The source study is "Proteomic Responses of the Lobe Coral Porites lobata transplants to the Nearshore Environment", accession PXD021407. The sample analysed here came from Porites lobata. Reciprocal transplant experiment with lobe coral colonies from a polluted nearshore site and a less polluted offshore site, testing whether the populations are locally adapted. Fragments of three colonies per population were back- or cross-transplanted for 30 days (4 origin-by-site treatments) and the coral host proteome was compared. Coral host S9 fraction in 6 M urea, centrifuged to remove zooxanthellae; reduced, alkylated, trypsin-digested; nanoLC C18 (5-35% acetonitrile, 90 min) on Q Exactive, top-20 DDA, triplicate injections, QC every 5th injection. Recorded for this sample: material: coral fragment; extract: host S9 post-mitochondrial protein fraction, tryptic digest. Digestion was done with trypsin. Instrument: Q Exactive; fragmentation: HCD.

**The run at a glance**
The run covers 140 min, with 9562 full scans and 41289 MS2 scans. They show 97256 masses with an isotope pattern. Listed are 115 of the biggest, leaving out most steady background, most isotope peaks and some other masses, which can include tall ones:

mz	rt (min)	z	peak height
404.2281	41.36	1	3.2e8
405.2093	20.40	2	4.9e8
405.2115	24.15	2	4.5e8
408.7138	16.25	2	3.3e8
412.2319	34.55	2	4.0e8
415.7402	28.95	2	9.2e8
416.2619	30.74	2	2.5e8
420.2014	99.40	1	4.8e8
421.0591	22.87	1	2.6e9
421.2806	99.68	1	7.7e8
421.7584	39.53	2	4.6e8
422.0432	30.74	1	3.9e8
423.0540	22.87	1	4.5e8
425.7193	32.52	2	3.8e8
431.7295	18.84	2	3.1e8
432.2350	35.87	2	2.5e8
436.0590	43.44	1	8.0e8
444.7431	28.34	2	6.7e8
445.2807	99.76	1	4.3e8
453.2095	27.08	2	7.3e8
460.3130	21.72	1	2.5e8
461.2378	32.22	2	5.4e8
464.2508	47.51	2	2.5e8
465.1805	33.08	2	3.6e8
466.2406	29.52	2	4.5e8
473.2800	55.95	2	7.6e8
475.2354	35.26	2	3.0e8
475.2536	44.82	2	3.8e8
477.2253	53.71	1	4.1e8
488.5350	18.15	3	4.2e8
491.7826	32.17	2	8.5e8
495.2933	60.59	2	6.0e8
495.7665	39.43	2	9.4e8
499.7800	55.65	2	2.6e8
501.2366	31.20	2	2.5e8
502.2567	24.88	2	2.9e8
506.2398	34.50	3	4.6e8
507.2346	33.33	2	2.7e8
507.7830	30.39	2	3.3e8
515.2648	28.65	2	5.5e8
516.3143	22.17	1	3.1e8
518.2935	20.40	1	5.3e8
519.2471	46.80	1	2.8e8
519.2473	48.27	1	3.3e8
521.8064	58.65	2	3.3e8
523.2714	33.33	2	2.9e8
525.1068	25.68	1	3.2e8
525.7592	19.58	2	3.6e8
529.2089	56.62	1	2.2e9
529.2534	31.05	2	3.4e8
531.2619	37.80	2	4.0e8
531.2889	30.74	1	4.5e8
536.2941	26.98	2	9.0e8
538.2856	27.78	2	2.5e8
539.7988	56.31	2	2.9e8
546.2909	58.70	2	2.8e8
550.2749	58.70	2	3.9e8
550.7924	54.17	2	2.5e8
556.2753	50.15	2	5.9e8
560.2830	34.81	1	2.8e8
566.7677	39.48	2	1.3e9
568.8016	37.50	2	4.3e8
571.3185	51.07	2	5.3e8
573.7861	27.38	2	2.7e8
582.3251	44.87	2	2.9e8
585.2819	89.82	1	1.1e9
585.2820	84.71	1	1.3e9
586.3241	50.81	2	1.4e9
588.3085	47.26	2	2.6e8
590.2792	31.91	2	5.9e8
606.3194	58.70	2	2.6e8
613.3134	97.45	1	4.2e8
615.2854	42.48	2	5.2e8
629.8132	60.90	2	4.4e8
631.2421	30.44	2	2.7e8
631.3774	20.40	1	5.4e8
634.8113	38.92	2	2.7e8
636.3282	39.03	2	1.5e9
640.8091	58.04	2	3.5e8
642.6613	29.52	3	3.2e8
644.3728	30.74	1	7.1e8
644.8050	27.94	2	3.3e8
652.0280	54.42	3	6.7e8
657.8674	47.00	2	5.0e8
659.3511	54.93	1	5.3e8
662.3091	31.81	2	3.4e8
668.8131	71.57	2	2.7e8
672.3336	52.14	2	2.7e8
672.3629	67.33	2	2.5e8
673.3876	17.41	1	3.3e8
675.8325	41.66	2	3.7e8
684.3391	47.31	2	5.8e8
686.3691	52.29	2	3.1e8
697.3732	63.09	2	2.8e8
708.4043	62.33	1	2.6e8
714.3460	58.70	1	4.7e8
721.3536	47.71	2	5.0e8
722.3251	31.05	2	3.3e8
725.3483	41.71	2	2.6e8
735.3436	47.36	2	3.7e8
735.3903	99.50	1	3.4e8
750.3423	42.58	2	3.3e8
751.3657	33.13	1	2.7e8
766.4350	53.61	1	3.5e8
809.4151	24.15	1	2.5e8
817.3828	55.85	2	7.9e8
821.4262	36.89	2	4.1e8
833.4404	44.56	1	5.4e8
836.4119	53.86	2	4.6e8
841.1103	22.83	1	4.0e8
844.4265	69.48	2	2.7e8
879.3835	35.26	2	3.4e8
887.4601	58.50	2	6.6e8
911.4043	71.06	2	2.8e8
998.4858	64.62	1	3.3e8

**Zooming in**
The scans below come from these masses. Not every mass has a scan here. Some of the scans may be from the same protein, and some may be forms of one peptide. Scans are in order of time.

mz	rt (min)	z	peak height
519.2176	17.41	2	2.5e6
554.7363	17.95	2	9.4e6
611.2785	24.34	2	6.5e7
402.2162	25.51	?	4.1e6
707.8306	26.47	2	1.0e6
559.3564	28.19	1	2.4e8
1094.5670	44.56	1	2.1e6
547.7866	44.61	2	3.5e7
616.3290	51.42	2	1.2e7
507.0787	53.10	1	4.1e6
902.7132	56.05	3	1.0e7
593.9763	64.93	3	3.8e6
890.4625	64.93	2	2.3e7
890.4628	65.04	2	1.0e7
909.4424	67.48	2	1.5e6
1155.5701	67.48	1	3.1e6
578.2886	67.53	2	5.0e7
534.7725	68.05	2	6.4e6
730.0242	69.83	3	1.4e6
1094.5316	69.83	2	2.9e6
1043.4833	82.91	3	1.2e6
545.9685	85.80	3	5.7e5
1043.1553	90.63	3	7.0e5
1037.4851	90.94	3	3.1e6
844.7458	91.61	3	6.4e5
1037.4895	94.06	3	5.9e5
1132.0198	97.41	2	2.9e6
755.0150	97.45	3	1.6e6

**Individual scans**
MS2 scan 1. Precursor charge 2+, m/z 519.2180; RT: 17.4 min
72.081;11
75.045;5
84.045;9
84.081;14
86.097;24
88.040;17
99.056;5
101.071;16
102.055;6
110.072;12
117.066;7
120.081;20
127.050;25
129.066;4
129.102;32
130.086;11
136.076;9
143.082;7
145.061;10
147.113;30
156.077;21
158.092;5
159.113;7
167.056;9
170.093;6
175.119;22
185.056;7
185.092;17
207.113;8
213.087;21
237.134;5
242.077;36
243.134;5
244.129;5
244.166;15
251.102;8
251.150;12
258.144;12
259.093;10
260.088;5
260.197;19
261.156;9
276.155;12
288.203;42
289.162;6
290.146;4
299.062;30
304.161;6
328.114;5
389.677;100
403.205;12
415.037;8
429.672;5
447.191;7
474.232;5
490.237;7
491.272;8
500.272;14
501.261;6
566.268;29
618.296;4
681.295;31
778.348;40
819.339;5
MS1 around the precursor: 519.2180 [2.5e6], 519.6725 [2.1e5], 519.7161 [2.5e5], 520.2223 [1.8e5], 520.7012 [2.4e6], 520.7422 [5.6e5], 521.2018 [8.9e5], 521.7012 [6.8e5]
Peptide call: GSDPDYNNR
Certainty: 99%
Competing matches: -
From: Catalase (PLOB_00046201, A0ABN8PNA4)
Identified fragments: 88.040 (immonium D); 117.066 (a2); 127.050 (b2-H2O); 136.076 (immonium Y); 145.061 (b2); 158.092 (y1-NH3); 175.119 (y1); 242.077 (b3-H2O); 260.088 (b3); 289.162 (y2); 328.114 (internal-DPD); 389.677 (y6^2+); 403.205 (y3); 447.191 (y7^2+); 566.268 (y4); 681.295 (y5); 778.348 (y6)

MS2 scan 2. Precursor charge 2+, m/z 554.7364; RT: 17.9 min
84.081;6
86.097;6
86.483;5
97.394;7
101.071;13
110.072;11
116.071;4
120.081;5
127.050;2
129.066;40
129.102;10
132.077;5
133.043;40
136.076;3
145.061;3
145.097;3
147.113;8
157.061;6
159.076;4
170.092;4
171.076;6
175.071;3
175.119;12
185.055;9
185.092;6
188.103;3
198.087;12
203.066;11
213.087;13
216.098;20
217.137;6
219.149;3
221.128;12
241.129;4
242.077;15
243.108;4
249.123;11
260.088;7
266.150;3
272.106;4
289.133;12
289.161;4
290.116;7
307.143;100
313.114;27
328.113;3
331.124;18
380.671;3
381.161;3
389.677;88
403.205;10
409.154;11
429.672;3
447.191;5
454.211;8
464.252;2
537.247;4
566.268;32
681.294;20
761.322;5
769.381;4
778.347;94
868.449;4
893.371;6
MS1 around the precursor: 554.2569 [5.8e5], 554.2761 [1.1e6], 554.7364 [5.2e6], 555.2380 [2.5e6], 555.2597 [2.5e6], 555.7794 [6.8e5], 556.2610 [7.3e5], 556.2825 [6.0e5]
Relative to scan 1, this peptide measures about 71.04 Da heavier. Recurring here: that scan's y1, y2, y3, y4, y5, y6, y6^2+ and y7^2+. Shifted by that mass: scan 1's b2 to 216.098 (b3 here), b3 to 331.124 (b4 here).
Peptide call: AGSDPDYNNR
Certainty: 99%
Competing matches: -
From: Catalase (PLOB_00046201, A0ABN8PNA4)
Identified fragments: 101.071 (a2); 127.050 (internal-GS-H2O); 129.066 (b2); 136.076 (immonium Y); 145.061 (internal-GS); 175.071 (internal-SD-CO); 175.119 (y1); 185.055 (internal-SD-H2O); 185.092 (internal-DP-CO); 188.103 (a3); 198.087 (b3-H2O); 203.066 (internal-SD); 213.087 (internal-DP); 216.098 (b3); 242.077 (internal-GSD-H2O); 260.088 (internal-GSD); 289.161 (y2); 313.114 (b4-H2O); 328.113 (internal-DPD); 331.124 (b4); 380.671 (y6-H2O^2+); 381.161 (y6-NH3^2+); 389.677 (y6^2+); 403.205 (y3); 447.191 (y7^2+); 566.268 (y4); 681.294 (y5); 761.322 (y6-NH3); 778.347 (y6); 893.371 (y7)

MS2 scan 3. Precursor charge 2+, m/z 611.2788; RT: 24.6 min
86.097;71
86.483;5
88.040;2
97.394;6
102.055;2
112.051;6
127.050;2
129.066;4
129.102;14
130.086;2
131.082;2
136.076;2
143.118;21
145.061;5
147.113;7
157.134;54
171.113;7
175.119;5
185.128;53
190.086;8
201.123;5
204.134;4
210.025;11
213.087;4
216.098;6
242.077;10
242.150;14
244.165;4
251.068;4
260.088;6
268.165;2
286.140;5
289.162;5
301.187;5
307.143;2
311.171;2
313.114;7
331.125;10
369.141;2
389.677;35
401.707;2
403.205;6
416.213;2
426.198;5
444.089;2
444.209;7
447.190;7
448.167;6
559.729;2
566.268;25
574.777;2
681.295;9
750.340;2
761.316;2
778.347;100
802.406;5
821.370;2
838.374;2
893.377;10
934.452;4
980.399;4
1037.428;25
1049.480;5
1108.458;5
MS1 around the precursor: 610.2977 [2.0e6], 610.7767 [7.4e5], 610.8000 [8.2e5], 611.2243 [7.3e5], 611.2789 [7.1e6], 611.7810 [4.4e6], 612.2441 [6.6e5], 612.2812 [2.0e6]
Relative to scan 2, the neutral mass is about 113.08 Da heavier. Recurring here: that scan's y2, y3, y4, y5, y6, y6^2+, y7 and y7^2+. Shifted by that mass: that scan's b2 to 242.150 (b3 here), b4 to 444.209 (b5 here).
Peptide call: LAGSDPDYNNR
Certainty: 70%
Competing matches: IAGSDPDYNNR (confidence 25%)
From: Catalase (PLOB_00046201, A0ABN8PNA4)
Identified fragments under the best match: 86.097 (immonium L/I); 88.040 (immonium D); 127.050 (internal-GS-H2O); 129.066 (internal-AG); 136.076 (immonium Y); 145.061 (internal-GS); 157.134 (a2); 175.119 (y1); 185.128 (b2); 213.087 (internal-DP); 216.098 (internal-AGS); 242.077 (internal-GSD-H2O); 242.150 (b3); 260.088 (internal-GSD); 289.162 (y2); 311.171 (b4-H2O); 331.125 (internal-AGSD); 389.677 (y6^2+); 403.205 (y3); 416.213 (a5); 426.198 (b5-H2O); 444.209 (b5); 447.190 (y7^2+); 566.268 (y4); 681.295 (y5); 761.316 (y6-NH3); 778.347 (y6); 893.377 (y7); 980.399 (y8); 1037.428 (y9); 1108.458 (y10)

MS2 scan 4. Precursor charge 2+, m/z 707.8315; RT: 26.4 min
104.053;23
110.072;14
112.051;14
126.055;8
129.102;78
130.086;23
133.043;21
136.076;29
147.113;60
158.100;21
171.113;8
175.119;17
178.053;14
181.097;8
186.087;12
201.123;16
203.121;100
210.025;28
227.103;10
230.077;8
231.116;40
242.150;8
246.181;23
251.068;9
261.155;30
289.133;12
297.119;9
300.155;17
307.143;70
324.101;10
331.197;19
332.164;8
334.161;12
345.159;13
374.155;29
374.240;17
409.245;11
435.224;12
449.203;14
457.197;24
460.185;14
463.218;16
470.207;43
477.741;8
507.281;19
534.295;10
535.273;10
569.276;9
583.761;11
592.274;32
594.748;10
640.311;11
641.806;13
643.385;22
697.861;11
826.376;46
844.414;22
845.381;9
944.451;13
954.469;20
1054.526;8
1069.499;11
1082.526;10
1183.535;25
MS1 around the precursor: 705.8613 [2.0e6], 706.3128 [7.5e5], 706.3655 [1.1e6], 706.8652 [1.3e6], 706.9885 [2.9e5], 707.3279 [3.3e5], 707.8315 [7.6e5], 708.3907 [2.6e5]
Peptide call: MVNDKGEAVYC[Carbamidomethyl]K at M+1
Certainty: 99%
Competing matches: -
From: Catalase (PLOB_00046201, A0ABN8PNA4)
Identified fragments: 104.053 (immonium M); 129.102 (y1-H2O); 130.086 (y1-NH3); 133.043 (immonium C(cam)); 136.076 (immonium Y); 147.113 (y1); 171.113 (internal-AV); 203.121 (a2); 230.077 (internal-ND); 231.116 (b2); 289.133 (y2-H2O); 300.155 (internal-EAV); 307.143 (y2); 324.101 (internal-YC[Carbamidomethyl]); 345.159 (b3); 460.185 (b4); 463.218 (internal-EAVY); 470.207 (y3); 477.741 (y8^2+); 569.276 (y4); 583.761 (y10-NH3^2+); 592.274 (y10^2+); 640.311 (y5); 641.806 (y11^2+); 826.376 (y7); 845.381 (b8); 944.451 (b9); 954.469 (y8); 1069.499 (y9); 1183.535 (y10)

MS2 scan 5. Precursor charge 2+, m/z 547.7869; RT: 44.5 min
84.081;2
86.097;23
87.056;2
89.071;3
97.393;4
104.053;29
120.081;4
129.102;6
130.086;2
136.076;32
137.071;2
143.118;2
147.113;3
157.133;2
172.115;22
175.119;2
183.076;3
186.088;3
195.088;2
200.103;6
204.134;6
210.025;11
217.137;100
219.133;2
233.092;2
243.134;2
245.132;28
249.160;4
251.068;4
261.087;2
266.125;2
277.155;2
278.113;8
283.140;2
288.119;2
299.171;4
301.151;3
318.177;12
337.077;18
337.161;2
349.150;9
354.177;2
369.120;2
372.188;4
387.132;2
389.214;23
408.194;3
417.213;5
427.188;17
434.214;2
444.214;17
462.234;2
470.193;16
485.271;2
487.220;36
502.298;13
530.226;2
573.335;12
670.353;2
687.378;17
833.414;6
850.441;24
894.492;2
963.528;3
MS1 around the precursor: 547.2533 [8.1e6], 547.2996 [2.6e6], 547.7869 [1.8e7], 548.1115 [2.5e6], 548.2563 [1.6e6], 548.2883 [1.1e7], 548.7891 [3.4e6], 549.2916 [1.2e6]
Peptide call: MLYNAIANGK
Certainty: 99%
Competing matches: -
From: Catalase (PLOB_00046201, A0ABN8PNA4)
Identified fragments: 84.081 (immonium K-NH3); 86.097 (immonium L/I); 87.056 (immonium N); 104.053 (immonium M); 129.102 (y1-H2O); 130.086 (y1-NH3); 136.076 (immonium Y); 147.113 (y1); 186.088 (internal-NA); 204.134 (y2); 217.137 (a2); 245.132 (b2); 249.160 (internal-LY-CO); 277.155 (internal-LY); 278.113 (internal-YN); 299.171 (internal-NAI); 301.151 (y3-NH3); 318.177 (y3); 349.150 (internal-YNA); 372.188 (y4-NH3); 389.214 (y4); 408.194 (b3); 417.213 (y8-NH3^2+); 462.234 (internal-LYNA); 485.271 (y5-NH3); 502.298 (y5); 573.335 (y6); 670.353 (y7-NH3); 687.378 (y7); 833.414 (y8-NH3); 850.441 (y8); 963.528 (y9)

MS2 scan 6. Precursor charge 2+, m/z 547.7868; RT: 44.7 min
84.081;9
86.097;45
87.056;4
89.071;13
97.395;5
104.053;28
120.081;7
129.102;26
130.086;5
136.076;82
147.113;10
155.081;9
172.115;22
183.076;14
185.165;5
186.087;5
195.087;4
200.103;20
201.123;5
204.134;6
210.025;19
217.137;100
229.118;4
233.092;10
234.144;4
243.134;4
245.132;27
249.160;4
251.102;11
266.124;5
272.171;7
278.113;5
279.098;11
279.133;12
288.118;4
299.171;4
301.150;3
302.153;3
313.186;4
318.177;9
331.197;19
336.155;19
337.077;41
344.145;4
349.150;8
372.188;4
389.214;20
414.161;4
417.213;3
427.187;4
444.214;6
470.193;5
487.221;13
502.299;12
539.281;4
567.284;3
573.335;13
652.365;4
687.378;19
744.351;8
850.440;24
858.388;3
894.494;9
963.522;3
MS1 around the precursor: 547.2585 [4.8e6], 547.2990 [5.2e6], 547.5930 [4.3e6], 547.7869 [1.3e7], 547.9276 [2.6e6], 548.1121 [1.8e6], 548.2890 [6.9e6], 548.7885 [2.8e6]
Same precursor as scan 5 and at about the same time. Recurring here: scan 5's y2, y3, y4, y5, y6, y7, y8 and y9.
Peptide call: MLYNAIANGK
Certainty: 99%
Competing matches: -
From: Catalase (PLOB_00046201, A0ABN8PNA4)
Identified fragments: 84.081 (immonium K-NH3); 86.097 (immonium L/I); 87.056 (immonium N); 104.053 (immonium M); 129.102 (y1-H2O); 130.086 (y1-NH3); 136.076 (immonium Y); 147.113 (y1); 186.087 (internal-NA); 204.134 (y2); 217.137 (a2); 245.132 (b2); 278.113 (internal-YN); 299.171 (internal-NAI); 301.150 (y3-NH3); 318.177 (y3); 349.150 (internal-YNA); 372.188 (y4-NH3); 389.214 (y4); 417.213 (y8-NH3^2+); 502.299 (y5); 573.335 (y6); 687.378 (y7); 850.440 (y8); 963.522 (y9)

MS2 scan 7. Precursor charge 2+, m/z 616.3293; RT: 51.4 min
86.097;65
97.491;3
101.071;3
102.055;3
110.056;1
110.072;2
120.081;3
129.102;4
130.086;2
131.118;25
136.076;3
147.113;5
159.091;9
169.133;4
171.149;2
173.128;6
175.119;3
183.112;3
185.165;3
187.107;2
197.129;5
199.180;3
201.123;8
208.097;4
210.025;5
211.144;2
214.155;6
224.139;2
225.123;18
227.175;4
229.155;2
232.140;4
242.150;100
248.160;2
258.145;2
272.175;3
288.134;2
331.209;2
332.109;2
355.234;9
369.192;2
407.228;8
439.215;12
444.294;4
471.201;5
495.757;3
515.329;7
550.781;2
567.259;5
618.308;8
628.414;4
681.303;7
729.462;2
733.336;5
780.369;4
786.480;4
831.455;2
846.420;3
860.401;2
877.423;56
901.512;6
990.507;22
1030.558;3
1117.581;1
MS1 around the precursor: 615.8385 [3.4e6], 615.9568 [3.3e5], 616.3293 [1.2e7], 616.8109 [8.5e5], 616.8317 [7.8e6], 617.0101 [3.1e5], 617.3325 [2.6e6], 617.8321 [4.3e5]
Peptide call: IQLPVNC[Carbamidomethyl]PYK
Certainty: 99%
Competing matches: -
From: Catalase (PLOB_00046201, A0ABN8PNA4)
Identified fragments: 86.097 (immonium L/I); 101.071 (immonium Q); 129.102 (y1-H2O); 130.086 (y1-NH3); 136.076 (immonium Y); 147.113 (y1); 169.133 (internal-PV-CO); 197.129 (internal-PV); 211.144 (internal-LP); 214.155 (a2); 224.139 (b2-H2O); 225.123 (b2-NH3); 242.150 (b2); 355.234 (b3); 407.228 (y3); 439.215 (y7^2+); 471.201 (internal-PVNC[Carbamidomethyl]); 495.757 (y8^2+); 567.259 (y4); 681.303 (y5); 780.369 (y6); 860.401 (y7-NH3); 877.423 (y7); 990.507 (y8)

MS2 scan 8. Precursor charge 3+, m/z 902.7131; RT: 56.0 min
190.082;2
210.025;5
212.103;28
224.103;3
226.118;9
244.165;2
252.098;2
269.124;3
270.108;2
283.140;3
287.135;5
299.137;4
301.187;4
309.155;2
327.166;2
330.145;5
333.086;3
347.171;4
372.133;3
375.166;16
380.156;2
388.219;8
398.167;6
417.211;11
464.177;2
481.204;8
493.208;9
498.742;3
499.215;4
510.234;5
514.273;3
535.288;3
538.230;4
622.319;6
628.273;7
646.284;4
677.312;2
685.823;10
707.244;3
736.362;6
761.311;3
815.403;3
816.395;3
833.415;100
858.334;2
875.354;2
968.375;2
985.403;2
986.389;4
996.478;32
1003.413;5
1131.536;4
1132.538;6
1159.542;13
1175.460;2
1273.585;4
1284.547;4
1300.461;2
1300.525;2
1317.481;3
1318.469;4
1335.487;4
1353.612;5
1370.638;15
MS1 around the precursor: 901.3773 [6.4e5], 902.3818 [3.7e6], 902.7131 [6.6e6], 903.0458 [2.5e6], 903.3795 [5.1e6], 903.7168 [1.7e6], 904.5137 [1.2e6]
Peptide call: DGPQTFDNQN[Deamidated]GC[Carbamidomethyl]PNYYPNSFSGPK at M+1
Certainty: 90%
Competing matches: -
From: Catalase (PLOB_00046201, A0ABN8PNA4)
Identified fragments: 212.103 (internal-PN); 226.118 (internal-PQ); 244.165 (y2); 252.098 (b3-H2O); 270.108 (b3); 283.140 (internal-GPQ); 299.137 (internal-PNS); 301.187 (y3); 309.155 (internal-PQT-H2O); 327.166 (internal-PQT); 333.086 (internal-N[Deamidated]GC[Carbamidomethyl]); 372.133 (internal-C[Carbamidomethyl]PN); 375.166 (internal-PNY); 380.156 (b4-H2O); 388.219 (y4); 398.167 (b4); 417.211 (y8^2+); 481.204 (b5-H2O); 498.742 (y9^2+); 499.215 (b5); 535.288 (y5); 538.230 (internal-PNYY); 622.319 (y6); 628.273 (b6-H2O); 646.284 (b6); 677.312 (y12-NH3^2+); 685.823 (y12^2+); 736.362 (y7); 761.311 (b7); 815.403 (y8-H2O); 816.395 (y8-NH3); 833.415 (y8); 858.334 (b8-NH3); 875.354 (b8); 985.403 (b9-H2O); 986.389 (b9-NH3); 996.478 (y9); 1003.413 (b9); 1159.542 (y10); 1175.460 (b11); 1273.585 (y11); 1317.481 (b12-H2O); 1318.469 (b12-NH3); 1335.487 (b12); 1353.612 (y12-NH3); 1370.638 (y12)

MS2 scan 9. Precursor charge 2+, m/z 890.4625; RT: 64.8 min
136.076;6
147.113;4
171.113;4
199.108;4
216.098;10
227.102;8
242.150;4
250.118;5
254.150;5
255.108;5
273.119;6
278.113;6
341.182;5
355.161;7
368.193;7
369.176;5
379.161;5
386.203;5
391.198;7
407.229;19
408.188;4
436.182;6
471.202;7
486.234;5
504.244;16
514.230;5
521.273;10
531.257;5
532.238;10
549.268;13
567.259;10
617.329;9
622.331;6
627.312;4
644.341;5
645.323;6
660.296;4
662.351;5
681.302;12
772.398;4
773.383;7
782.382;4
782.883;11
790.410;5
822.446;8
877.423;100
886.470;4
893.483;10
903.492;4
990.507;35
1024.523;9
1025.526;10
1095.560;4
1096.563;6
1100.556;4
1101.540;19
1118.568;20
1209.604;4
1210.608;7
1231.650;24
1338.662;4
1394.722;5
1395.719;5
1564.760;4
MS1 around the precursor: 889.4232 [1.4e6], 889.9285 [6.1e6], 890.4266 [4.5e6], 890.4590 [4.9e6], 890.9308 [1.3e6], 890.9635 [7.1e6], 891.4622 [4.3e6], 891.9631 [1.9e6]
Relative to scan 7, the neutral mass is about 548.27 Da heavier. The peaks in common include scan 7's y1, y3, y4, y5, y7 and y8. Shifted by that mass: scan 7's b2 to 790.410 (b7 here), b3 to 903.492 (b8 here).
Peptide call: LGTNYIQLPVNC[Carbamidomethyl]PYK
Certainty: 99%
Competing matches: -
From: Catalase (PLOB_00046201, A0ABN8PNA4)
Identified fragments: 136.076 (immonium Y); 147.113 (y1); 171.113 (b2); 242.150 (internal-IQ); 250.118 (internal-NY-CO); 254.150 (b3-H2O); 255.108 (internal-GTN-H2O); 273.119 (internal-GTN); 278.113 (internal-NY); 368.193 (b4-H2O); 369.176 (b4-NH3); 379.161 (internal-TNY); 386.203 (b4); 391.198 (internal-NYI); 407.229 (y3); 436.182 (internal-GTNY); 471.202 (internal-PVNC[Carbamidomethyl]); 521.273 (a5); 531.257 (b5-H2O); 532.238 (b5-NH3); 549.268 (b5); 567.259 (y4); 644.341 (b6-H2O); 645.323 (b6-NH3); 662.351 (b6); 681.302 (y5); 772.398 (b7-H2O); 773.383 (b7-NH3); 790.410 (b7); 877.423 (y7); 886.470 (b8-NH3); 903.492 (b8); 990.507 (y8); 1101.540 (y9-NH3); 1118.568 (y9); 1231.650 (y10); 1394.722 (y11); 1395.719 (y11 isotope)
Looks chimeric with: NTPEQNAMATVTAFQR (2+), giving 216.098 (b2); 622.331 (y5); 822.446 (y7); 893.483 (y8); 1024.523 (y9); 1095.560 (y10); 1209.604 (y11)

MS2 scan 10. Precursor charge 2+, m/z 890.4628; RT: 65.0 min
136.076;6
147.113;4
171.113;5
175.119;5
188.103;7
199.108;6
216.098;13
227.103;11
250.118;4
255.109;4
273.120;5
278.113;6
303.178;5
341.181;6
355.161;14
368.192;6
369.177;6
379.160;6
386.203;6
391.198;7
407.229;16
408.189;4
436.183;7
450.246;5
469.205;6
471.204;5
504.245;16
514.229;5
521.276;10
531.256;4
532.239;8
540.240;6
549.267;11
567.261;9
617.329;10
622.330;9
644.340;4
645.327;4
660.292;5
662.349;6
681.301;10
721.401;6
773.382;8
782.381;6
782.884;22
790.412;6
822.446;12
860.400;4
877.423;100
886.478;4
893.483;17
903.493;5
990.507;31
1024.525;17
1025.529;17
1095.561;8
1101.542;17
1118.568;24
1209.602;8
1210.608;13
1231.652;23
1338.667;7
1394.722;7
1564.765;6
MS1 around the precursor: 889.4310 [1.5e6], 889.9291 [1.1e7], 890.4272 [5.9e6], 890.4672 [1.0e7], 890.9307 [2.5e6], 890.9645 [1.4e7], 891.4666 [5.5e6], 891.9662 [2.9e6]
The same precursor as scan 9 and at about the same time. Shared peaks include that scan's y3, y4, y5, y7, y8, y9, y10 and y11.
Peptide call: LGTNYIQLPVNC[Carbamidomethyl]PYK
Certainty: 99%
Competing matches: -
From: Catalase (PLOB_00046201, A0ABN8PNA4)
Identified fragments: 136.076 (immonium Y); 147.113 (y1); 171.113 (b2); 250.118 (internal-NY-CO); 255.109 (internal-GTN-H2O); 273.120 (internal-GTN); 278.113 (internal-NY); 368.192 (b4-H2O); 369.177 (b4-NH3); 379.160 (internal-TNY); 386.203 (b4); 391.198 (internal-NYI); 407.229 (y3); 436.183 (internal-GTNY); 471.204 (internal-PVNC[Carbamidomethyl]); 521.276 (a5); 531.256 (b5-H2O); 532.239 (b5-NH3); 549.267 (b5); 567.261 (y4); 644.340 (b6-H2O); 645.327 (b6-NH3); 662.349 (b6); 681.301 (y5); 773.382 (b7-NH3); 790.412 (b7); 860.400 (y7-NH3); 877.423 (y7); 903.493 (b8); 990.507 (y8); 1101.542 (y9-NH3); 1118.568 (y9); 1231.652 (y10); 1394.722 (y11)
Looks chimeric with: NTPEQNAMATVTAFQR (2+), giving 175.119 (y1); 216.098 (b2); 303.178 (y2); 450.246 (y3); 622.330 (y5); 721.401 (y6); 822.446 (y7); 893.483 (y8); 1024.525 (y9); 1095.561 (y10); 1209.602 (y11)

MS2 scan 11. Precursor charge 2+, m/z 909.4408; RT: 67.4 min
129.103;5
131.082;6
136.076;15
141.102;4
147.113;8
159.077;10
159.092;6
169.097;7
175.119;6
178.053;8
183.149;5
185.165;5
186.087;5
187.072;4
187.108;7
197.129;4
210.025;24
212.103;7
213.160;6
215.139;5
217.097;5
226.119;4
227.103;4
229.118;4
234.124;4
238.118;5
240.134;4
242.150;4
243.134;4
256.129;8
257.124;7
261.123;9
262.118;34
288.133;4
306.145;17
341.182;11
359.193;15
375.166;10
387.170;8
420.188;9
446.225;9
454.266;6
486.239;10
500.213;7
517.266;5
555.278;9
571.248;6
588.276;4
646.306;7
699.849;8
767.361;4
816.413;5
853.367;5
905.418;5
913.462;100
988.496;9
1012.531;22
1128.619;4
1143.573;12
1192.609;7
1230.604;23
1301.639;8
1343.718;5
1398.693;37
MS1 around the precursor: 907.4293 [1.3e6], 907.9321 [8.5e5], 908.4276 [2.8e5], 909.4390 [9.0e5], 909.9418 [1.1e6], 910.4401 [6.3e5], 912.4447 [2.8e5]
Peptide call: SAFNPASMVPGIEASPDK
Certainty: 99%
Competing matches: -
From: Catalase (PLOB_00046201, A0ABN8PNA4)
Identified fragments: 129.103 (y1-H2O); 131.082 (a2); 141.102 (internal-PA-CO); 147.113 (y1); 159.077 (b2); 169.097 (internal-PA); 197.129 (internal-VP); 212.103 (internal-NP); 215.139 (internal-IE-CO); 234.124 (internal-FN-CO); 238.118 (internal-PAS-H2O); 243.134 (internal-IE); 256.129 (internal-PAS); 262.118 (internal-FN); 288.133 (b3-H2O); 306.145 (b3); 341.182 (y3-H2O); 359.193 (y3); 387.170 (internal-PASM); 420.188 (b4); 446.225 (y4); 486.239 (internal-PASMV); 500.213 (b5-NH3); 517.266 (y5); 555.278 (internal-PGIEAS); 571.248 (b6-NH3); 588.276 (b6); 646.306 (y6); 699.849 (y14^2+); 816.413 (y8); 905.418 (b9); 913.462 (y9); 1012.531 (y10); 1143.573 (y11); 1230.604 (y12); 1398.693 (y14)

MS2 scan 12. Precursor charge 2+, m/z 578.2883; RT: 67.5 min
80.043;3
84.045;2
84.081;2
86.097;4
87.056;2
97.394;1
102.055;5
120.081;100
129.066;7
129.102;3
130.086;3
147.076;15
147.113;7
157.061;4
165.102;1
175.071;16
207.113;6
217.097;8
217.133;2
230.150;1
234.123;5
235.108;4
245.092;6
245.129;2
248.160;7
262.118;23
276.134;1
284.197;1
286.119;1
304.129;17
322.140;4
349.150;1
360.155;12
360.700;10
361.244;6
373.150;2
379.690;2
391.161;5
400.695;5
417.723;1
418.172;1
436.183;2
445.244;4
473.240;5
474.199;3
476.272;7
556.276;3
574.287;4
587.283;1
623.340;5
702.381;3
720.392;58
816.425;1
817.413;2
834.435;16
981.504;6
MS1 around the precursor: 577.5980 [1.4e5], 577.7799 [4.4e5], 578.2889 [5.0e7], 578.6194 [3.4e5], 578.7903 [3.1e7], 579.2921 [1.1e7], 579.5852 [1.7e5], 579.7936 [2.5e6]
Peptide call: SSFNPFDLTK
Certainty: 99%
Competing matches: -
From: Catalase (PLOB_00046201, A0ABN8PNA4)
Identified fragments: 84.081 (immonium K-NH3); 86.097 (immonium L/I); 87.056 (immonium N); 120.081 (immonium F); 129.102 (y1-H2O); 130.086 (y1-NH3); 147.076 (a2); 147.113 (y1); 157.061 (b2-H2O); 175.071 (b2); 207.113 (internal-SF-CO); 217.097 (internal-SF-H2O); 217.133 (internal-PF-CO); 230.150 (y2-H2O); 234.123 (internal-FN-CO); 235.108 (internal-SF); 245.129 (internal-PF); 248.160 (y2); 262.118 (internal-FN); 304.129 (b3-H2O); 322.140 (b3); 349.150 (internal-SFN); 360.155 (internal-PFD); 360.700 (y6^2+); 361.244 (y3); 417.723 (y7^2+); 418.172 (b4-H2O); 436.183 (b4); 473.240 (internal-PFDL); 474.199 (internal-NPFD); 476.272 (y4); 574.287 (internal-PFDLT); 623.340 (y5); 702.381 (y6-H2O); 720.392 (y6); 816.425 (y7-H2O); 817.413 (y7-NH3); 834.435 (y7); 981.504 (y8)

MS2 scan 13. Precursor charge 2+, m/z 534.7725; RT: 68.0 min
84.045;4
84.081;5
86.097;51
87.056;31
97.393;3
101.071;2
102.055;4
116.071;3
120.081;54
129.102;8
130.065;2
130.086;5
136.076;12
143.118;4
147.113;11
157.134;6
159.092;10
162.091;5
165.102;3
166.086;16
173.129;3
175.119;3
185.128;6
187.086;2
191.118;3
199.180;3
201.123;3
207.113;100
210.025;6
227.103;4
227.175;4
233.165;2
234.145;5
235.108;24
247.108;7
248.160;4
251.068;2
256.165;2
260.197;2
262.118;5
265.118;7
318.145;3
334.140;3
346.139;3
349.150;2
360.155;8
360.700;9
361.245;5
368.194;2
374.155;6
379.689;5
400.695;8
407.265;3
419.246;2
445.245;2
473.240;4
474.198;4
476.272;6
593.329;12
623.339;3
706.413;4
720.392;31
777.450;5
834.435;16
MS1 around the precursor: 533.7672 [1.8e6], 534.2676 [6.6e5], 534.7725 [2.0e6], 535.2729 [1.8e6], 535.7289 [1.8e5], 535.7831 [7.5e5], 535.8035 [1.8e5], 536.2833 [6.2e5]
Relative to scan 12, the neutral mass is about 87.03 Da lighter. Shared peaks include scan 12's y1, y2, y3, y4, y5, y6, y6^2+ and y7. Moved by the same mass: that scan's b3 to 235.108 (b2 here), b4 to 349.150 (b3 here).
Peptide call: SFNPFDLTK
Certainty: 99%
Competing matches: -
From: Catalase (PLOB_00046201, A0ABN8PNA4)
Identified fragments: 84.081 (immonium K-NH3); 86.097 (immonium L/I); 87.056 (immonium N); 120.081 (immonium F); 129.102 (y1-H2O); 130.086 (y1-NH3); 147.113 (y1); 207.113 (a2); 235.108 (b2); 248.160 (y2); 262.118 (internal-FN); 349.150 (b3); 360.155 (internal-PFD); 360.700 (y6^2+); 361.245 (y3); 473.240 (internal-PFDL); 474.198 (internal-NPFD); 476.272 (y4); 623.339 (y5); 720.392 (y6); 834.435 (y7)

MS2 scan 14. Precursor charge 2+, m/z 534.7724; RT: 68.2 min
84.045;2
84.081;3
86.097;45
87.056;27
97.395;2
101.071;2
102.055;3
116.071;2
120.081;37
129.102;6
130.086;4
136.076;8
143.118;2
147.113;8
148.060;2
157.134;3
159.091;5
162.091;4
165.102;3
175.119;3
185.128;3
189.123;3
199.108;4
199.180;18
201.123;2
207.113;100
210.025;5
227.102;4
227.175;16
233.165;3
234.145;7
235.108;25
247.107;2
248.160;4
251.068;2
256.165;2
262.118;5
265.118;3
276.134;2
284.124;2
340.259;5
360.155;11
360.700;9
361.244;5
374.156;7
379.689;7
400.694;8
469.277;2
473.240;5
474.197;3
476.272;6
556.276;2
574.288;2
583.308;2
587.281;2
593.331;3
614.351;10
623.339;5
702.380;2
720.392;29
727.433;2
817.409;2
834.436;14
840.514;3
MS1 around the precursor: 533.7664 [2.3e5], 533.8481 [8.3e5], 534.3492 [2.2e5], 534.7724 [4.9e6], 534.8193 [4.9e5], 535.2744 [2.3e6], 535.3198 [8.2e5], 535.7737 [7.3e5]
Same precursor as scan 13 and at about the same time. The peaks in common include scan 13's y1, y2, y3, y4, y5, y6, y6^2+ and y7.
Peptide call: SFNPFDLTK
Certainty: 99%
Competing matches: -
From: Catalase (PLOB_00046201, A0ABN8PNA4)
Identified fragments: 84.081 (immonium K-NH3); 86.097 (immonium L/I); 87.056 (immonium N); 120.081 (immonium F); 129.102 (y1-H2O); 130.086 (y1-NH3); 147.113 (y1); 207.113 (a2); 235.108 (b2); 248.160 (y2); 262.118 (internal-FN); 360.155 (internal-PFD); 360.700 (y6^2+); 361.244 (y3); 473.240 (internal-PFDL); 474.197 (internal-NPFD); 476.272 (y4); 574.288 (internal-PFDLT); 623.339 (y5); 702.380 (y6-H2O); 720.392 (y6); 817.409 (y7-NH3); 834.436 (y7)

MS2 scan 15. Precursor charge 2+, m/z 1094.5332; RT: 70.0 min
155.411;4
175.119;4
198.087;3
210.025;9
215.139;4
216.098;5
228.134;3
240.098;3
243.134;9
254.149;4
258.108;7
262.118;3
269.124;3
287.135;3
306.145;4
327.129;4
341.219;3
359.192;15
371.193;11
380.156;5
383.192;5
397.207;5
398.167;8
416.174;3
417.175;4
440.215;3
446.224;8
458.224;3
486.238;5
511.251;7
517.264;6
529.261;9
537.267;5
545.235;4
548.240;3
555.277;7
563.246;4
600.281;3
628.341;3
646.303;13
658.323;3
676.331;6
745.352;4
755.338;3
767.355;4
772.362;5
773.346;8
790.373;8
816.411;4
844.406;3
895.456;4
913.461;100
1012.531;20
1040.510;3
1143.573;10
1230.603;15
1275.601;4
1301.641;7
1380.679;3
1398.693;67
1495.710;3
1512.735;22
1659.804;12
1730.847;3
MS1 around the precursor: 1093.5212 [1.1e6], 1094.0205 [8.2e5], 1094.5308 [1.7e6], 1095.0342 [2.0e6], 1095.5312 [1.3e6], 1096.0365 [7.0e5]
Relative to scan 11, the neutral mass is about 370.18 Da heavier. Shared peaks include that scan's y5, y6, y8, y9, y10, y11, y12 and y14. Shifted by that mass: scan 11's b2 to 529.261 (b5 here), b3 to 676.331 (b6 here), b4 to 790.373 (b7 here), b9 to 1275.601 (b12 here).
Peptide call: IEQSAFNPASMVPGIEASPDK
Certainty: 99%
Competing matches: -
From: Catalase (PLOB_00046201, A0ABN8PNA4)
Identified fragments: 198.087 (internal-QS-H2O); 215.139 (a2); 216.098 (internal-QS); 240.098 (internal-EQ-H2O); 243.134 (b2); 254.149 (internal-VPG); 258.108 (internal-EQ); 262.118 (internal-FN); 269.124 (internal-QSA-H2O); 287.135 (internal-QSA); 306.145 (internal-SAF); 359.192 (y3); 371.193 (b3); 397.207 (internal-PGIE); 440.215 (b4-H2O); 446.224 (y4); 458.224 (b4); 486.238 (internal-PASMV); 511.251 (b5-H2O); 517.264 (y5); 529.261 (b5); 555.277 (internal-PGIEAS); 646.303 (y6); 658.323 (b6-H2O); 676.331 (b6); 772.362 (b7-H2O); 773.346 (b7-NH3); 790.373 (b7); 816.411 (y8); 895.456 (y9-H2O); 913.461 (y9); 1012.531 (y10); 1143.573 (y11); 1230.603 (y12); 1275.601 (b12); 1301.641 (y13); 1380.679 (y14-H2O); 1398.693 (y14); 1495.710 (y15-NH3); 1512.735 (y15); 1659.804 (y16); 1730.847 (y17)

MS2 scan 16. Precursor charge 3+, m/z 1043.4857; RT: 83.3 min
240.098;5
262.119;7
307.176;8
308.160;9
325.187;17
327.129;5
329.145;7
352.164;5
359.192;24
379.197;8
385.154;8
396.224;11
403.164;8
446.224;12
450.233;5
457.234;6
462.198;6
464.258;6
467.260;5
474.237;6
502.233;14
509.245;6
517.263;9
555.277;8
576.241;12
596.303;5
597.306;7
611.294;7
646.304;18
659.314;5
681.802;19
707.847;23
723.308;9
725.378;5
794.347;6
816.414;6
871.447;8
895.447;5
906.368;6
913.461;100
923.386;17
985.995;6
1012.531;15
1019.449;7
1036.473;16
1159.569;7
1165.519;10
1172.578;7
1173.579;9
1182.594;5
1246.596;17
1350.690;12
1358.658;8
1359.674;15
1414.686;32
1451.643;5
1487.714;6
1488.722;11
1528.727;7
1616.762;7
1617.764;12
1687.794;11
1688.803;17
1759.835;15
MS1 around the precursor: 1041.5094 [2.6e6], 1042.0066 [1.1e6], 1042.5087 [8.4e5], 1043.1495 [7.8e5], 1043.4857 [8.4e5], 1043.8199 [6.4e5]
Peptide call: NPSNYFAEIEQSAFNPASM[Oxidation]VPGIEASPDK at M+2
Certainty: 98%
Competing matches: -
From: Catalase (PLOB_00046201, A0ABN8PNA4)
Identified fragments: 262.119 (internal-FN); 359.192 (y3); 403.164 (internal-PASM[Oxidation]); 446.224 (y4); 457.234 (y9^2+); 462.198 (internal-PSNY); 502.233 (internal-PASM[Oxidation]V); 517.263 (y5); 555.277 (internal-PGIEAS); 576.241 (b5); 646.304 (y6); 707.847 (y14^2+); 723.308 (b6); 794.347 (b7); 816.414 (y8); 895.447 (y9-H2O); 906.368 (b8-NH3); 913.461 (y9); 923.386 (b8); 1012.531 (y10); 1019.449 (b9-NH3); 1036.473 (b9); 1159.569 (y11); 1165.519 (b10); 1182.594 (y12-CH4SO); 1246.596 (y12); 1350.690 (y14-CH4SO); 1414.686 (y14); 1451.643 (b13); 1528.727 (y15)

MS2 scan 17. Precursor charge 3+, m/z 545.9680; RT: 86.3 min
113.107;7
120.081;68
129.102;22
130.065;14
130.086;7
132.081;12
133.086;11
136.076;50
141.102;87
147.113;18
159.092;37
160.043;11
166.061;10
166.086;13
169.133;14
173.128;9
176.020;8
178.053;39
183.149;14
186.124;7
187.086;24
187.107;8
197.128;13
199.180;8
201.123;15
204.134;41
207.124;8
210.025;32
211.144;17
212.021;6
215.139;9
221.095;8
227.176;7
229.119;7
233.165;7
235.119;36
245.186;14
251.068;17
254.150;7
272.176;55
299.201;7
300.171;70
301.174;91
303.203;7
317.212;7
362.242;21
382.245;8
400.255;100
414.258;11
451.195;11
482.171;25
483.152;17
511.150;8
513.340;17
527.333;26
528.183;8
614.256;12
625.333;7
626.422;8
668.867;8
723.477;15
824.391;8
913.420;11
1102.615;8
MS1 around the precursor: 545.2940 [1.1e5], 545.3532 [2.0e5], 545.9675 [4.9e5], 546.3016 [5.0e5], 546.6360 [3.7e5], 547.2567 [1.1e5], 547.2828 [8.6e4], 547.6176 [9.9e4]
Peptide call: IWPHSEYPLIPVGK
Certainty: 99%
Competing matches: -
From: Catalase (PLOB_00046201, A0ABN8PNA4)
Identified fragments: 129.102 (y1-H2O); 130.086 (y1-NH3); 136.076 (immonium Y); 147.113 (y1); 159.092 (immonium W); 186.124 (y2-H2O); 187.107 (y2-NH3); 204.134 (y2); 254.150 (internal-PVG); 272.176 (a2); 300.171 (b2); 303.203 (y3); 362.242 (y7^2+); 382.245 (y4-H2O); 400.255 (y4); 451.195 (internal-PHSE); 513.340 (y5); 614.256 (internal-PHSEY); 626.422 (y6); 668.867 (y12^2+); 723.477 (y7); 913.420 (b7); 1102.615 (y10)

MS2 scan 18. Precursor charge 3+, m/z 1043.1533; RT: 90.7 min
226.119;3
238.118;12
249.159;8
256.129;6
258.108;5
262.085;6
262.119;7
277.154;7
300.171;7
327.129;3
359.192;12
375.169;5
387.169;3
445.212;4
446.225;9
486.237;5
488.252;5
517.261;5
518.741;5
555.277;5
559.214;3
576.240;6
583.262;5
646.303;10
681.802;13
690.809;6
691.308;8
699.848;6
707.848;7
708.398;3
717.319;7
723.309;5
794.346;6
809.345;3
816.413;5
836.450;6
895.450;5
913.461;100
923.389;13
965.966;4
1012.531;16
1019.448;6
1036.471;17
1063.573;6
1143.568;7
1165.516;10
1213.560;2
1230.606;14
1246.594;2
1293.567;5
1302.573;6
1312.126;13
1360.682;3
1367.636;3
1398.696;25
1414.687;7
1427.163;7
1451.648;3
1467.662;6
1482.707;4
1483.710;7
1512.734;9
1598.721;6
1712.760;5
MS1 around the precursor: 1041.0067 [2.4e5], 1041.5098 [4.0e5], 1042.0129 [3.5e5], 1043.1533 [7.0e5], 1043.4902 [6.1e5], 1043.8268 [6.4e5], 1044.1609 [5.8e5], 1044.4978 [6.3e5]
Peptide call: NPSNYFAEIEQSAFNP[Oxidation]ASMVPGIEASPDK at M+1
Certainty: 95%
Competing matches: -
From: Catalase (PLOB_00046201, A0ABN8PNA4)
Identified fragments: 238.118 (internal-ASP-H2O); 256.129 (internal-ASP); 258.108 (internal-EQ); 262.119 (internal-FN); 359.192 (y3); 375.169 (internal-FNP[Oxidation]); 446.225 (y4); 517.261 (y5); 555.277 (internal-PGIEAS); 559.214 (b5-NH3); 576.240 (b5); 646.303 (y6); 707.848 (y14^2+); 723.309 (b6); 794.346 (b7); 816.413 (y8); 895.450 (y9-H2O); 913.461 (y9); 923.389 (b8); 1012.531 (y10); 1019.448 (b9-NH3); 1036.471 (b9); 1143.568 (y11); 1165.516 (b10); 1230.606 (y12); 1293.567 (b11); 1414.687 (y14); 1451.648 (b13); 1598.721 (b14); 1712.760 (b15)

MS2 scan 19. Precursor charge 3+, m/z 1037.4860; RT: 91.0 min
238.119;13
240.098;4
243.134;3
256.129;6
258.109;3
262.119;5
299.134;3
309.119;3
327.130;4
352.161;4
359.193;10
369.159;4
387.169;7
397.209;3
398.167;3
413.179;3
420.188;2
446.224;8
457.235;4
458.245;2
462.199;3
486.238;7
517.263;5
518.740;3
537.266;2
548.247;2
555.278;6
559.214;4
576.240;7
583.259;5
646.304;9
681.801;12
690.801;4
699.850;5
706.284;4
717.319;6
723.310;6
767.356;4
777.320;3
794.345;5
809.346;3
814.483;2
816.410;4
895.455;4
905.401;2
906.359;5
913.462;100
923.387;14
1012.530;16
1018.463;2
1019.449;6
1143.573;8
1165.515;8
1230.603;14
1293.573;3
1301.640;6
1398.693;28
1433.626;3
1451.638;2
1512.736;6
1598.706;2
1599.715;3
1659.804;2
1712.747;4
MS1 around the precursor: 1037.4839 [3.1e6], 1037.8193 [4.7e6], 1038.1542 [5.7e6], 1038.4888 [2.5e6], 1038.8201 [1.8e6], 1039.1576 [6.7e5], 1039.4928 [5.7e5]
Compared with scan 15, this peptide measures about 922.38 Da heavier. The peaks in common include scan 15's y9, y10, y11, y12, y13, y14, y15 and y16. Moved by the same mass: that scan's b2 to 1165.515 (b10 here), b3 to 1293.573 (b11 here), b5 to 1451.638 (b13 here), b6 to 1598.706 (b14 here), b7 to 1712.747 (b15 here).
Peptide call: NPSNYFAEIEQSAFNPASMVPGIEASPDK
Certainty: 99%
Competing matches: -
From: Catalase (PLOB_00046201, A0ABN8PNA4)
Identified fragments: 238.119 (internal-PAS-H2O); 240.098 (internal-EQ-H2O); 243.134 (internal-EI); 256.129 (internal-PAS); 258.109 (internal-EQ); 262.119 (internal-FN); 299.134 (b3); 359.193 (y3); 387.169 (internal-PASM); 397.209 (internal-PGIE); 413.179 (b4); 420.188 (internal-SAFN); 446.224 (y4); 457.235 (y9^2+); 462.199 (internal-PSNY); 486.238 (internal-PASMV); 517.263 (y5); 548.247 (a5); 555.278 (internal-PGIEAS); 559.214 (b5-NH3); 576.240 (b5); 646.304 (y6); 699.850 (y14^2+); 706.284 (b6-NH3); 723.310 (b6); 777.320 (b7-NH3); 794.345 (b7); 816.410 (y8); 895.455 (y9-H2O); 906.359 (b8-NH3); 913.462 (y9); 923.387 (b8); 1012.530 (y10); 1018.463 (b9-H2O); 1019.449 (b9-NH3); 1143.573 (y11); 1165.515 (b10); 1230.603 (y12); 1293.573 (b11); 1301.640 (y13); 1398.693 (y14); 1433.626 (b13-H2O); 1451.638 (b13); 1512.736 (y15); 1598.706 (b14); 1599.715 (b14 isotope); 1659.804 (y16); 1712.747 (b15)

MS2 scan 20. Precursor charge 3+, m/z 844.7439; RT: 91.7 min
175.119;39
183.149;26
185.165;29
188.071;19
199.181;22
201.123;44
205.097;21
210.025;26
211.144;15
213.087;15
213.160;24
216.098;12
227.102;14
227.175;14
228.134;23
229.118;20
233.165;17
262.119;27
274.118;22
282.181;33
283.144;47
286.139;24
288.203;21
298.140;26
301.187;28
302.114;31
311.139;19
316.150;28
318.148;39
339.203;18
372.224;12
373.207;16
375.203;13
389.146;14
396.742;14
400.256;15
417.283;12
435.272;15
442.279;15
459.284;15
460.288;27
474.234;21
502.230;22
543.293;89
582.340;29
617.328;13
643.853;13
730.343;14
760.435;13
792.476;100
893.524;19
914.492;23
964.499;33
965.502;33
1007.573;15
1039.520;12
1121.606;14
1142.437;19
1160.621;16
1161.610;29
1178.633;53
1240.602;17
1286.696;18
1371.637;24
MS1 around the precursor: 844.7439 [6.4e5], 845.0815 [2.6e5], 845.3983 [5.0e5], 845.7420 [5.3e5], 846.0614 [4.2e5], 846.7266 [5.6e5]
Peptide call: FYTEEGNWDLVGNNTPIFFIR
Certainty: 99%
Competing matches: -
From: Catalase (PLOB_00046201, A0ABN8PNA4)
Identified fragments: 175.119 (y1); 283.144 (a2); 288.203 (y2); 311.139 (b2); 396.742 (y6^2+); 435.272 (y3); 582.340 (y4); 792.476 (y6); 893.524 (y7); 1007.573 (y8); 1121.606 (y9); 1142.437 (b9); 1160.621 (y10-H2O); 1161.610 (y10-NH3); 1178.633 (y10)

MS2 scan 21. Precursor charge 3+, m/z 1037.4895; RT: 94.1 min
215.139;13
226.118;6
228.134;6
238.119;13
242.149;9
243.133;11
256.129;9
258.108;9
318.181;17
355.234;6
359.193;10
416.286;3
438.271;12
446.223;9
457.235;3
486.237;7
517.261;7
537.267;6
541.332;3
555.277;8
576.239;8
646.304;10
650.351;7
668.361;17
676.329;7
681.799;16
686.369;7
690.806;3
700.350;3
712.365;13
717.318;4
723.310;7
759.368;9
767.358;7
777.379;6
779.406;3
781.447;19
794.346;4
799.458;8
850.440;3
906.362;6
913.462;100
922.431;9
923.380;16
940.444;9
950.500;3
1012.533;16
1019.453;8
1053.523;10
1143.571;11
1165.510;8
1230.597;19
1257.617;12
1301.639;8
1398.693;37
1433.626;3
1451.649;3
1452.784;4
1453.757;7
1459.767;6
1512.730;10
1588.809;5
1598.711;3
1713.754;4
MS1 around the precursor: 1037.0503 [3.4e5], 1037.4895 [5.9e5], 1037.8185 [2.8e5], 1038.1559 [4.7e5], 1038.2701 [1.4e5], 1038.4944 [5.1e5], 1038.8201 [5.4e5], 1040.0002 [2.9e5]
Same precursor as scan 19, but 3 min later. The peaks in common include that scan's y9, y9^2+, y10, y11, y12, y13, y14 and y15.
Peptide call: NPSNYFAEIEQSAFNPASMVPGIEASPDK
Certainty: 99%
Competing matches: -
From: Catalase (PLOB_00046201, A0ABN8PNA4)
Identified fragments: 215.139 (internal-EI-CO); 238.119 (internal-PAS-H2O); 243.133 (internal-EI); 256.129 (internal-PAS); 258.108 (internal-EQ); 359.193 (y3); 446.223 (y4); 457.235 (y9^2+); 486.237 (internal-PASMV); 517.261 (y5); 555.277 (internal-PGIEAS); 576.239 (b5); 646.304 (y6); 723.310 (b6); 794.346 (b7); 906.362 (b8-NH3); 913.462 (y9); 1012.533 (y10); 1019.453 (b9-NH3); 1143.571 (y11); 1165.510 (b10); 1230.597 (y12); 1301.639 (y13); 1398.693 (y14); 1433.626 (b13-H2O); 1451.649 (b13); 1512.730 (y15); 1598.711 (b14)

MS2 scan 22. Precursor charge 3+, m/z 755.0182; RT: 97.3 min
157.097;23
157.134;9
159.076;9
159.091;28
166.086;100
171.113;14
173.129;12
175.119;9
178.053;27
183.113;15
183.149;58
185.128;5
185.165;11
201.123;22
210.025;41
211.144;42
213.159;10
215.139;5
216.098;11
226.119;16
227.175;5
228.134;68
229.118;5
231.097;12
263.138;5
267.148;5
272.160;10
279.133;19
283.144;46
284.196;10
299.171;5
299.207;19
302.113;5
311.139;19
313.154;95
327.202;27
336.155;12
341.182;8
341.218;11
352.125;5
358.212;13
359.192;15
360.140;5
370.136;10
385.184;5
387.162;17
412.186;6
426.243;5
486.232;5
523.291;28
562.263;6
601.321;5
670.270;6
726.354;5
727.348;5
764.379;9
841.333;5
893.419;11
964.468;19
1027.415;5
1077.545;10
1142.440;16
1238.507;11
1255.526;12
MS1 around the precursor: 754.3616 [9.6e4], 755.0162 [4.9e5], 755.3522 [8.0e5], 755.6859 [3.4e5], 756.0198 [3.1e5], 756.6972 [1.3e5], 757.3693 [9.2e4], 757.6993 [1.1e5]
Compared with scan 20, the neutral mass is about 269.18 Da lighter. The peaks in common include scan 20's b2 and b9. Shifted by that mass: scan 20's y4 to 313.154 (y2 here), y6 to 523.291 (y4 here).
Peptide call: FYTEEGNWDLVGNNTPIFF
Certainty: 99%
Competing matches: -
From: Catalase (PLOB_00046201, A0ABN8PNA4)
Identified fragments: 159.091 (immonium W); 166.086 (y1); 283.144 (a2); 311.139 (b2); 313.154 (y2); 358.212 (internal-PIF); 360.140 (internal-TEE); 385.184 (internal-VGNN); 387.162 (internal-GNNT); 412.186 (b3); 426.243 (y3); 523.291 (y4); 670.270 (b5); 841.333 (b7); 1027.415 (b8); 1142.440 (b9); 1238.507 (b10-NH3); 1255.526 (b10)

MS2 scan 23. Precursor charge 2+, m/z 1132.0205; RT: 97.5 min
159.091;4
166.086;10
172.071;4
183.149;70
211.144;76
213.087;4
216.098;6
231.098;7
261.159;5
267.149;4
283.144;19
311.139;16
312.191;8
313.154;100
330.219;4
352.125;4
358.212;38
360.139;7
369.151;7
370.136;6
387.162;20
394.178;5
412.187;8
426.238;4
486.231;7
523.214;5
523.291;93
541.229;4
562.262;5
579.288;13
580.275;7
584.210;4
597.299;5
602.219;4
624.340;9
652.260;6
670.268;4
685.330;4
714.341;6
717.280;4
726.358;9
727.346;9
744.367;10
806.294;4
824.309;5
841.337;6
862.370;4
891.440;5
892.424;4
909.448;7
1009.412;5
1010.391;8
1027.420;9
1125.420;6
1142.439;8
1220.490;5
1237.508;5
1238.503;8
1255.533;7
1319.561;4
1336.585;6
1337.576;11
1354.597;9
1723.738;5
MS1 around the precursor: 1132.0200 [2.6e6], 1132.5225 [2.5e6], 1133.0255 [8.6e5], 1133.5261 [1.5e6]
The same neutral mass as scan 22, in a different charge state and at about the same time. The peaks in common include that scan's b7, b8, b9, b10, y1, y2, y3 and y4.
Peptide call: FYTEEGNWDLVGNNTPIFF
Certainty: 99%
Competing matches: -
From: Catalase (PLOB_00046201, A0ABN8PNA4)
Identified fragments: 159.091 (immonium W); 166.086 (y1); 172.071 (internal-GN); 183.149 (internal-PI-CO); 211.144 (internal-PI); 213.087 (internal-TE-H2O); 216.098 (internal-NT); 231.098 (internal-TE); 261.159 (internal-IF); 283.144 (a2); 311.139 (b2); 312.191 (internal-TPI); 313.154 (y2); 358.212 (internal-PIF); 360.139 (internal-TEE); 387.162 (internal-GNNT); 394.178 (b3-H2O); 412.187 (b3); 426.238 (y3); 523.214 (b4-H2O); 523.291 (y4); 541.229 (b4); 624.340 (y5); 652.260 (b5-H2O); 670.268 (b5); 824.309 (b7-NH3); 841.337 (b7); 891.440 (y8-H2O); 892.424 (y8-NH3); 909.448 (y8); 1009.412 (b8-H2O); 1010.391 (b8-NH3); 1027.420 (b8); 1125.420 (b9-NH3); 1142.439 (b9); 1237.508 (b10-H2O); 1238.503 (b10-NH3); 1255.533 (b10); 1336.585 (b11-H2O); 1337.576 (b11-NH3); 1354.597 (b11); 1723.738 (b15-NH3)

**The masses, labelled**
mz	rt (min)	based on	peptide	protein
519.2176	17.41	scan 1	GSDPDYNNR	Catalase (A0ABN8PNA4)
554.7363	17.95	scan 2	AGSDPDYNNR	Catalase (A0ABN8PNA4)
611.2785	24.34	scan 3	LAGSDPDYNNR (I or L uncertain)	Catalase (A0ABN8PNA4)
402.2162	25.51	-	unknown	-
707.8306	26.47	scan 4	MVNDKGEAVYC[Carbamidomethyl]K at M+1	Catalase (A0ABN8PNA4)
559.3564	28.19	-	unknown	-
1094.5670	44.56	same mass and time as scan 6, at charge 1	MLYNAIANGK	Catalase (A0ABN8PNA4)
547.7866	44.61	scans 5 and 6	MLYNAIANGK	Catalase (A0ABN8PNA4)
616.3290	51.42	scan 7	IQLPVNC[Carbamidomethyl]PYK	Catalase (A0ABN8PNA4)
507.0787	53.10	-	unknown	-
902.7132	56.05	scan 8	DGPQTFDNQN[Deamidated]GC[Carbamidomethyl]PNYYPNSFSGPK at M+1	Catalase (A0ABN8PNA4)
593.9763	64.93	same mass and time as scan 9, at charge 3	LGTNYIQLPVNC[Carbamidomethyl]PYK	Catalase (A0ABN8PNA4)
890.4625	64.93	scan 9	LGTNYIQLPVNC[Carbamidomethyl]PYK	Catalase (A0ABN8PNA4)
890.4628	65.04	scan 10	LGTNYIQLPVNC[Carbamidomethyl]PYK	Catalase (A0ABN8PNA4)
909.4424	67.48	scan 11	SAFNPASMVPGIEASPDK	Catalase (A0ABN8PNA4)
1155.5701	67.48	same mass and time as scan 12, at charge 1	SSFNPFDLTK	Catalase (A0ABN8PNA4)
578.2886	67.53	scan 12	SSFNPFDLTK	Catalase (A0ABN8PNA4)
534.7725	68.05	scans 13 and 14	SFNPFDLTK	Catalase (A0ABN8PNA4)
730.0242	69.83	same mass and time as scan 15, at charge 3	IEQSAFNPASMVPGIEASPDK	Catalase (A0ABN8PNA4)
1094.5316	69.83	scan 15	IEQSAFNPASMVPGIEASPDK	Catalase (A0ABN8PNA4)
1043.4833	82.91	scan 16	NPSNYFAEIEQSAFNPASM[Oxidation]VPGIEASPDK at M+2	Catalase (A0ABN8PNA4)
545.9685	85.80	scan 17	IWPHSEYPLIPVGK	Catalase (A0ABN8PNA4)
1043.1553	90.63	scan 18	NPSNYFAEIEQSAFNP[Oxidation]ASMVPGIEASPDK at M+1	Catalase (A0ABN8PNA4)
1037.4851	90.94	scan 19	NPSNYFAEIEQSAFNPASMVPGIEASPDK	Catalase (A0ABN8PNA4)
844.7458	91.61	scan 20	FYTEEGNWDLVGNNTPIFFIR	Catalase (A0ABN8PNA4)
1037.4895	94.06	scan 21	NPSNYFAEIEQSAFNPASMVPGIEASPDK	Catalase (A0ABN8PNA4)
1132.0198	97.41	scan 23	FYTEEGNWDLVGNNTPIFF	Catalase (A0ABN8PNA4)
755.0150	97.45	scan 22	FYTEEGNWDLVGNNTPIFF	Catalase (A0ABN8PNA4)

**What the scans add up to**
- Scans 1, 2, 3, 4, 5, 6, 7, 8, 9, 10, 11, 12, 13, 14, 15, 16, 17, 18, 19, 20, 21, 22 and 23: 16 peptides of Catalase (PLOB_00046201, A0ABN8PNA4). These scans cover residues 133-153, 219-230, 250-270, 289-312, 318-346, 363-377 and 386-409 of its 506 residues.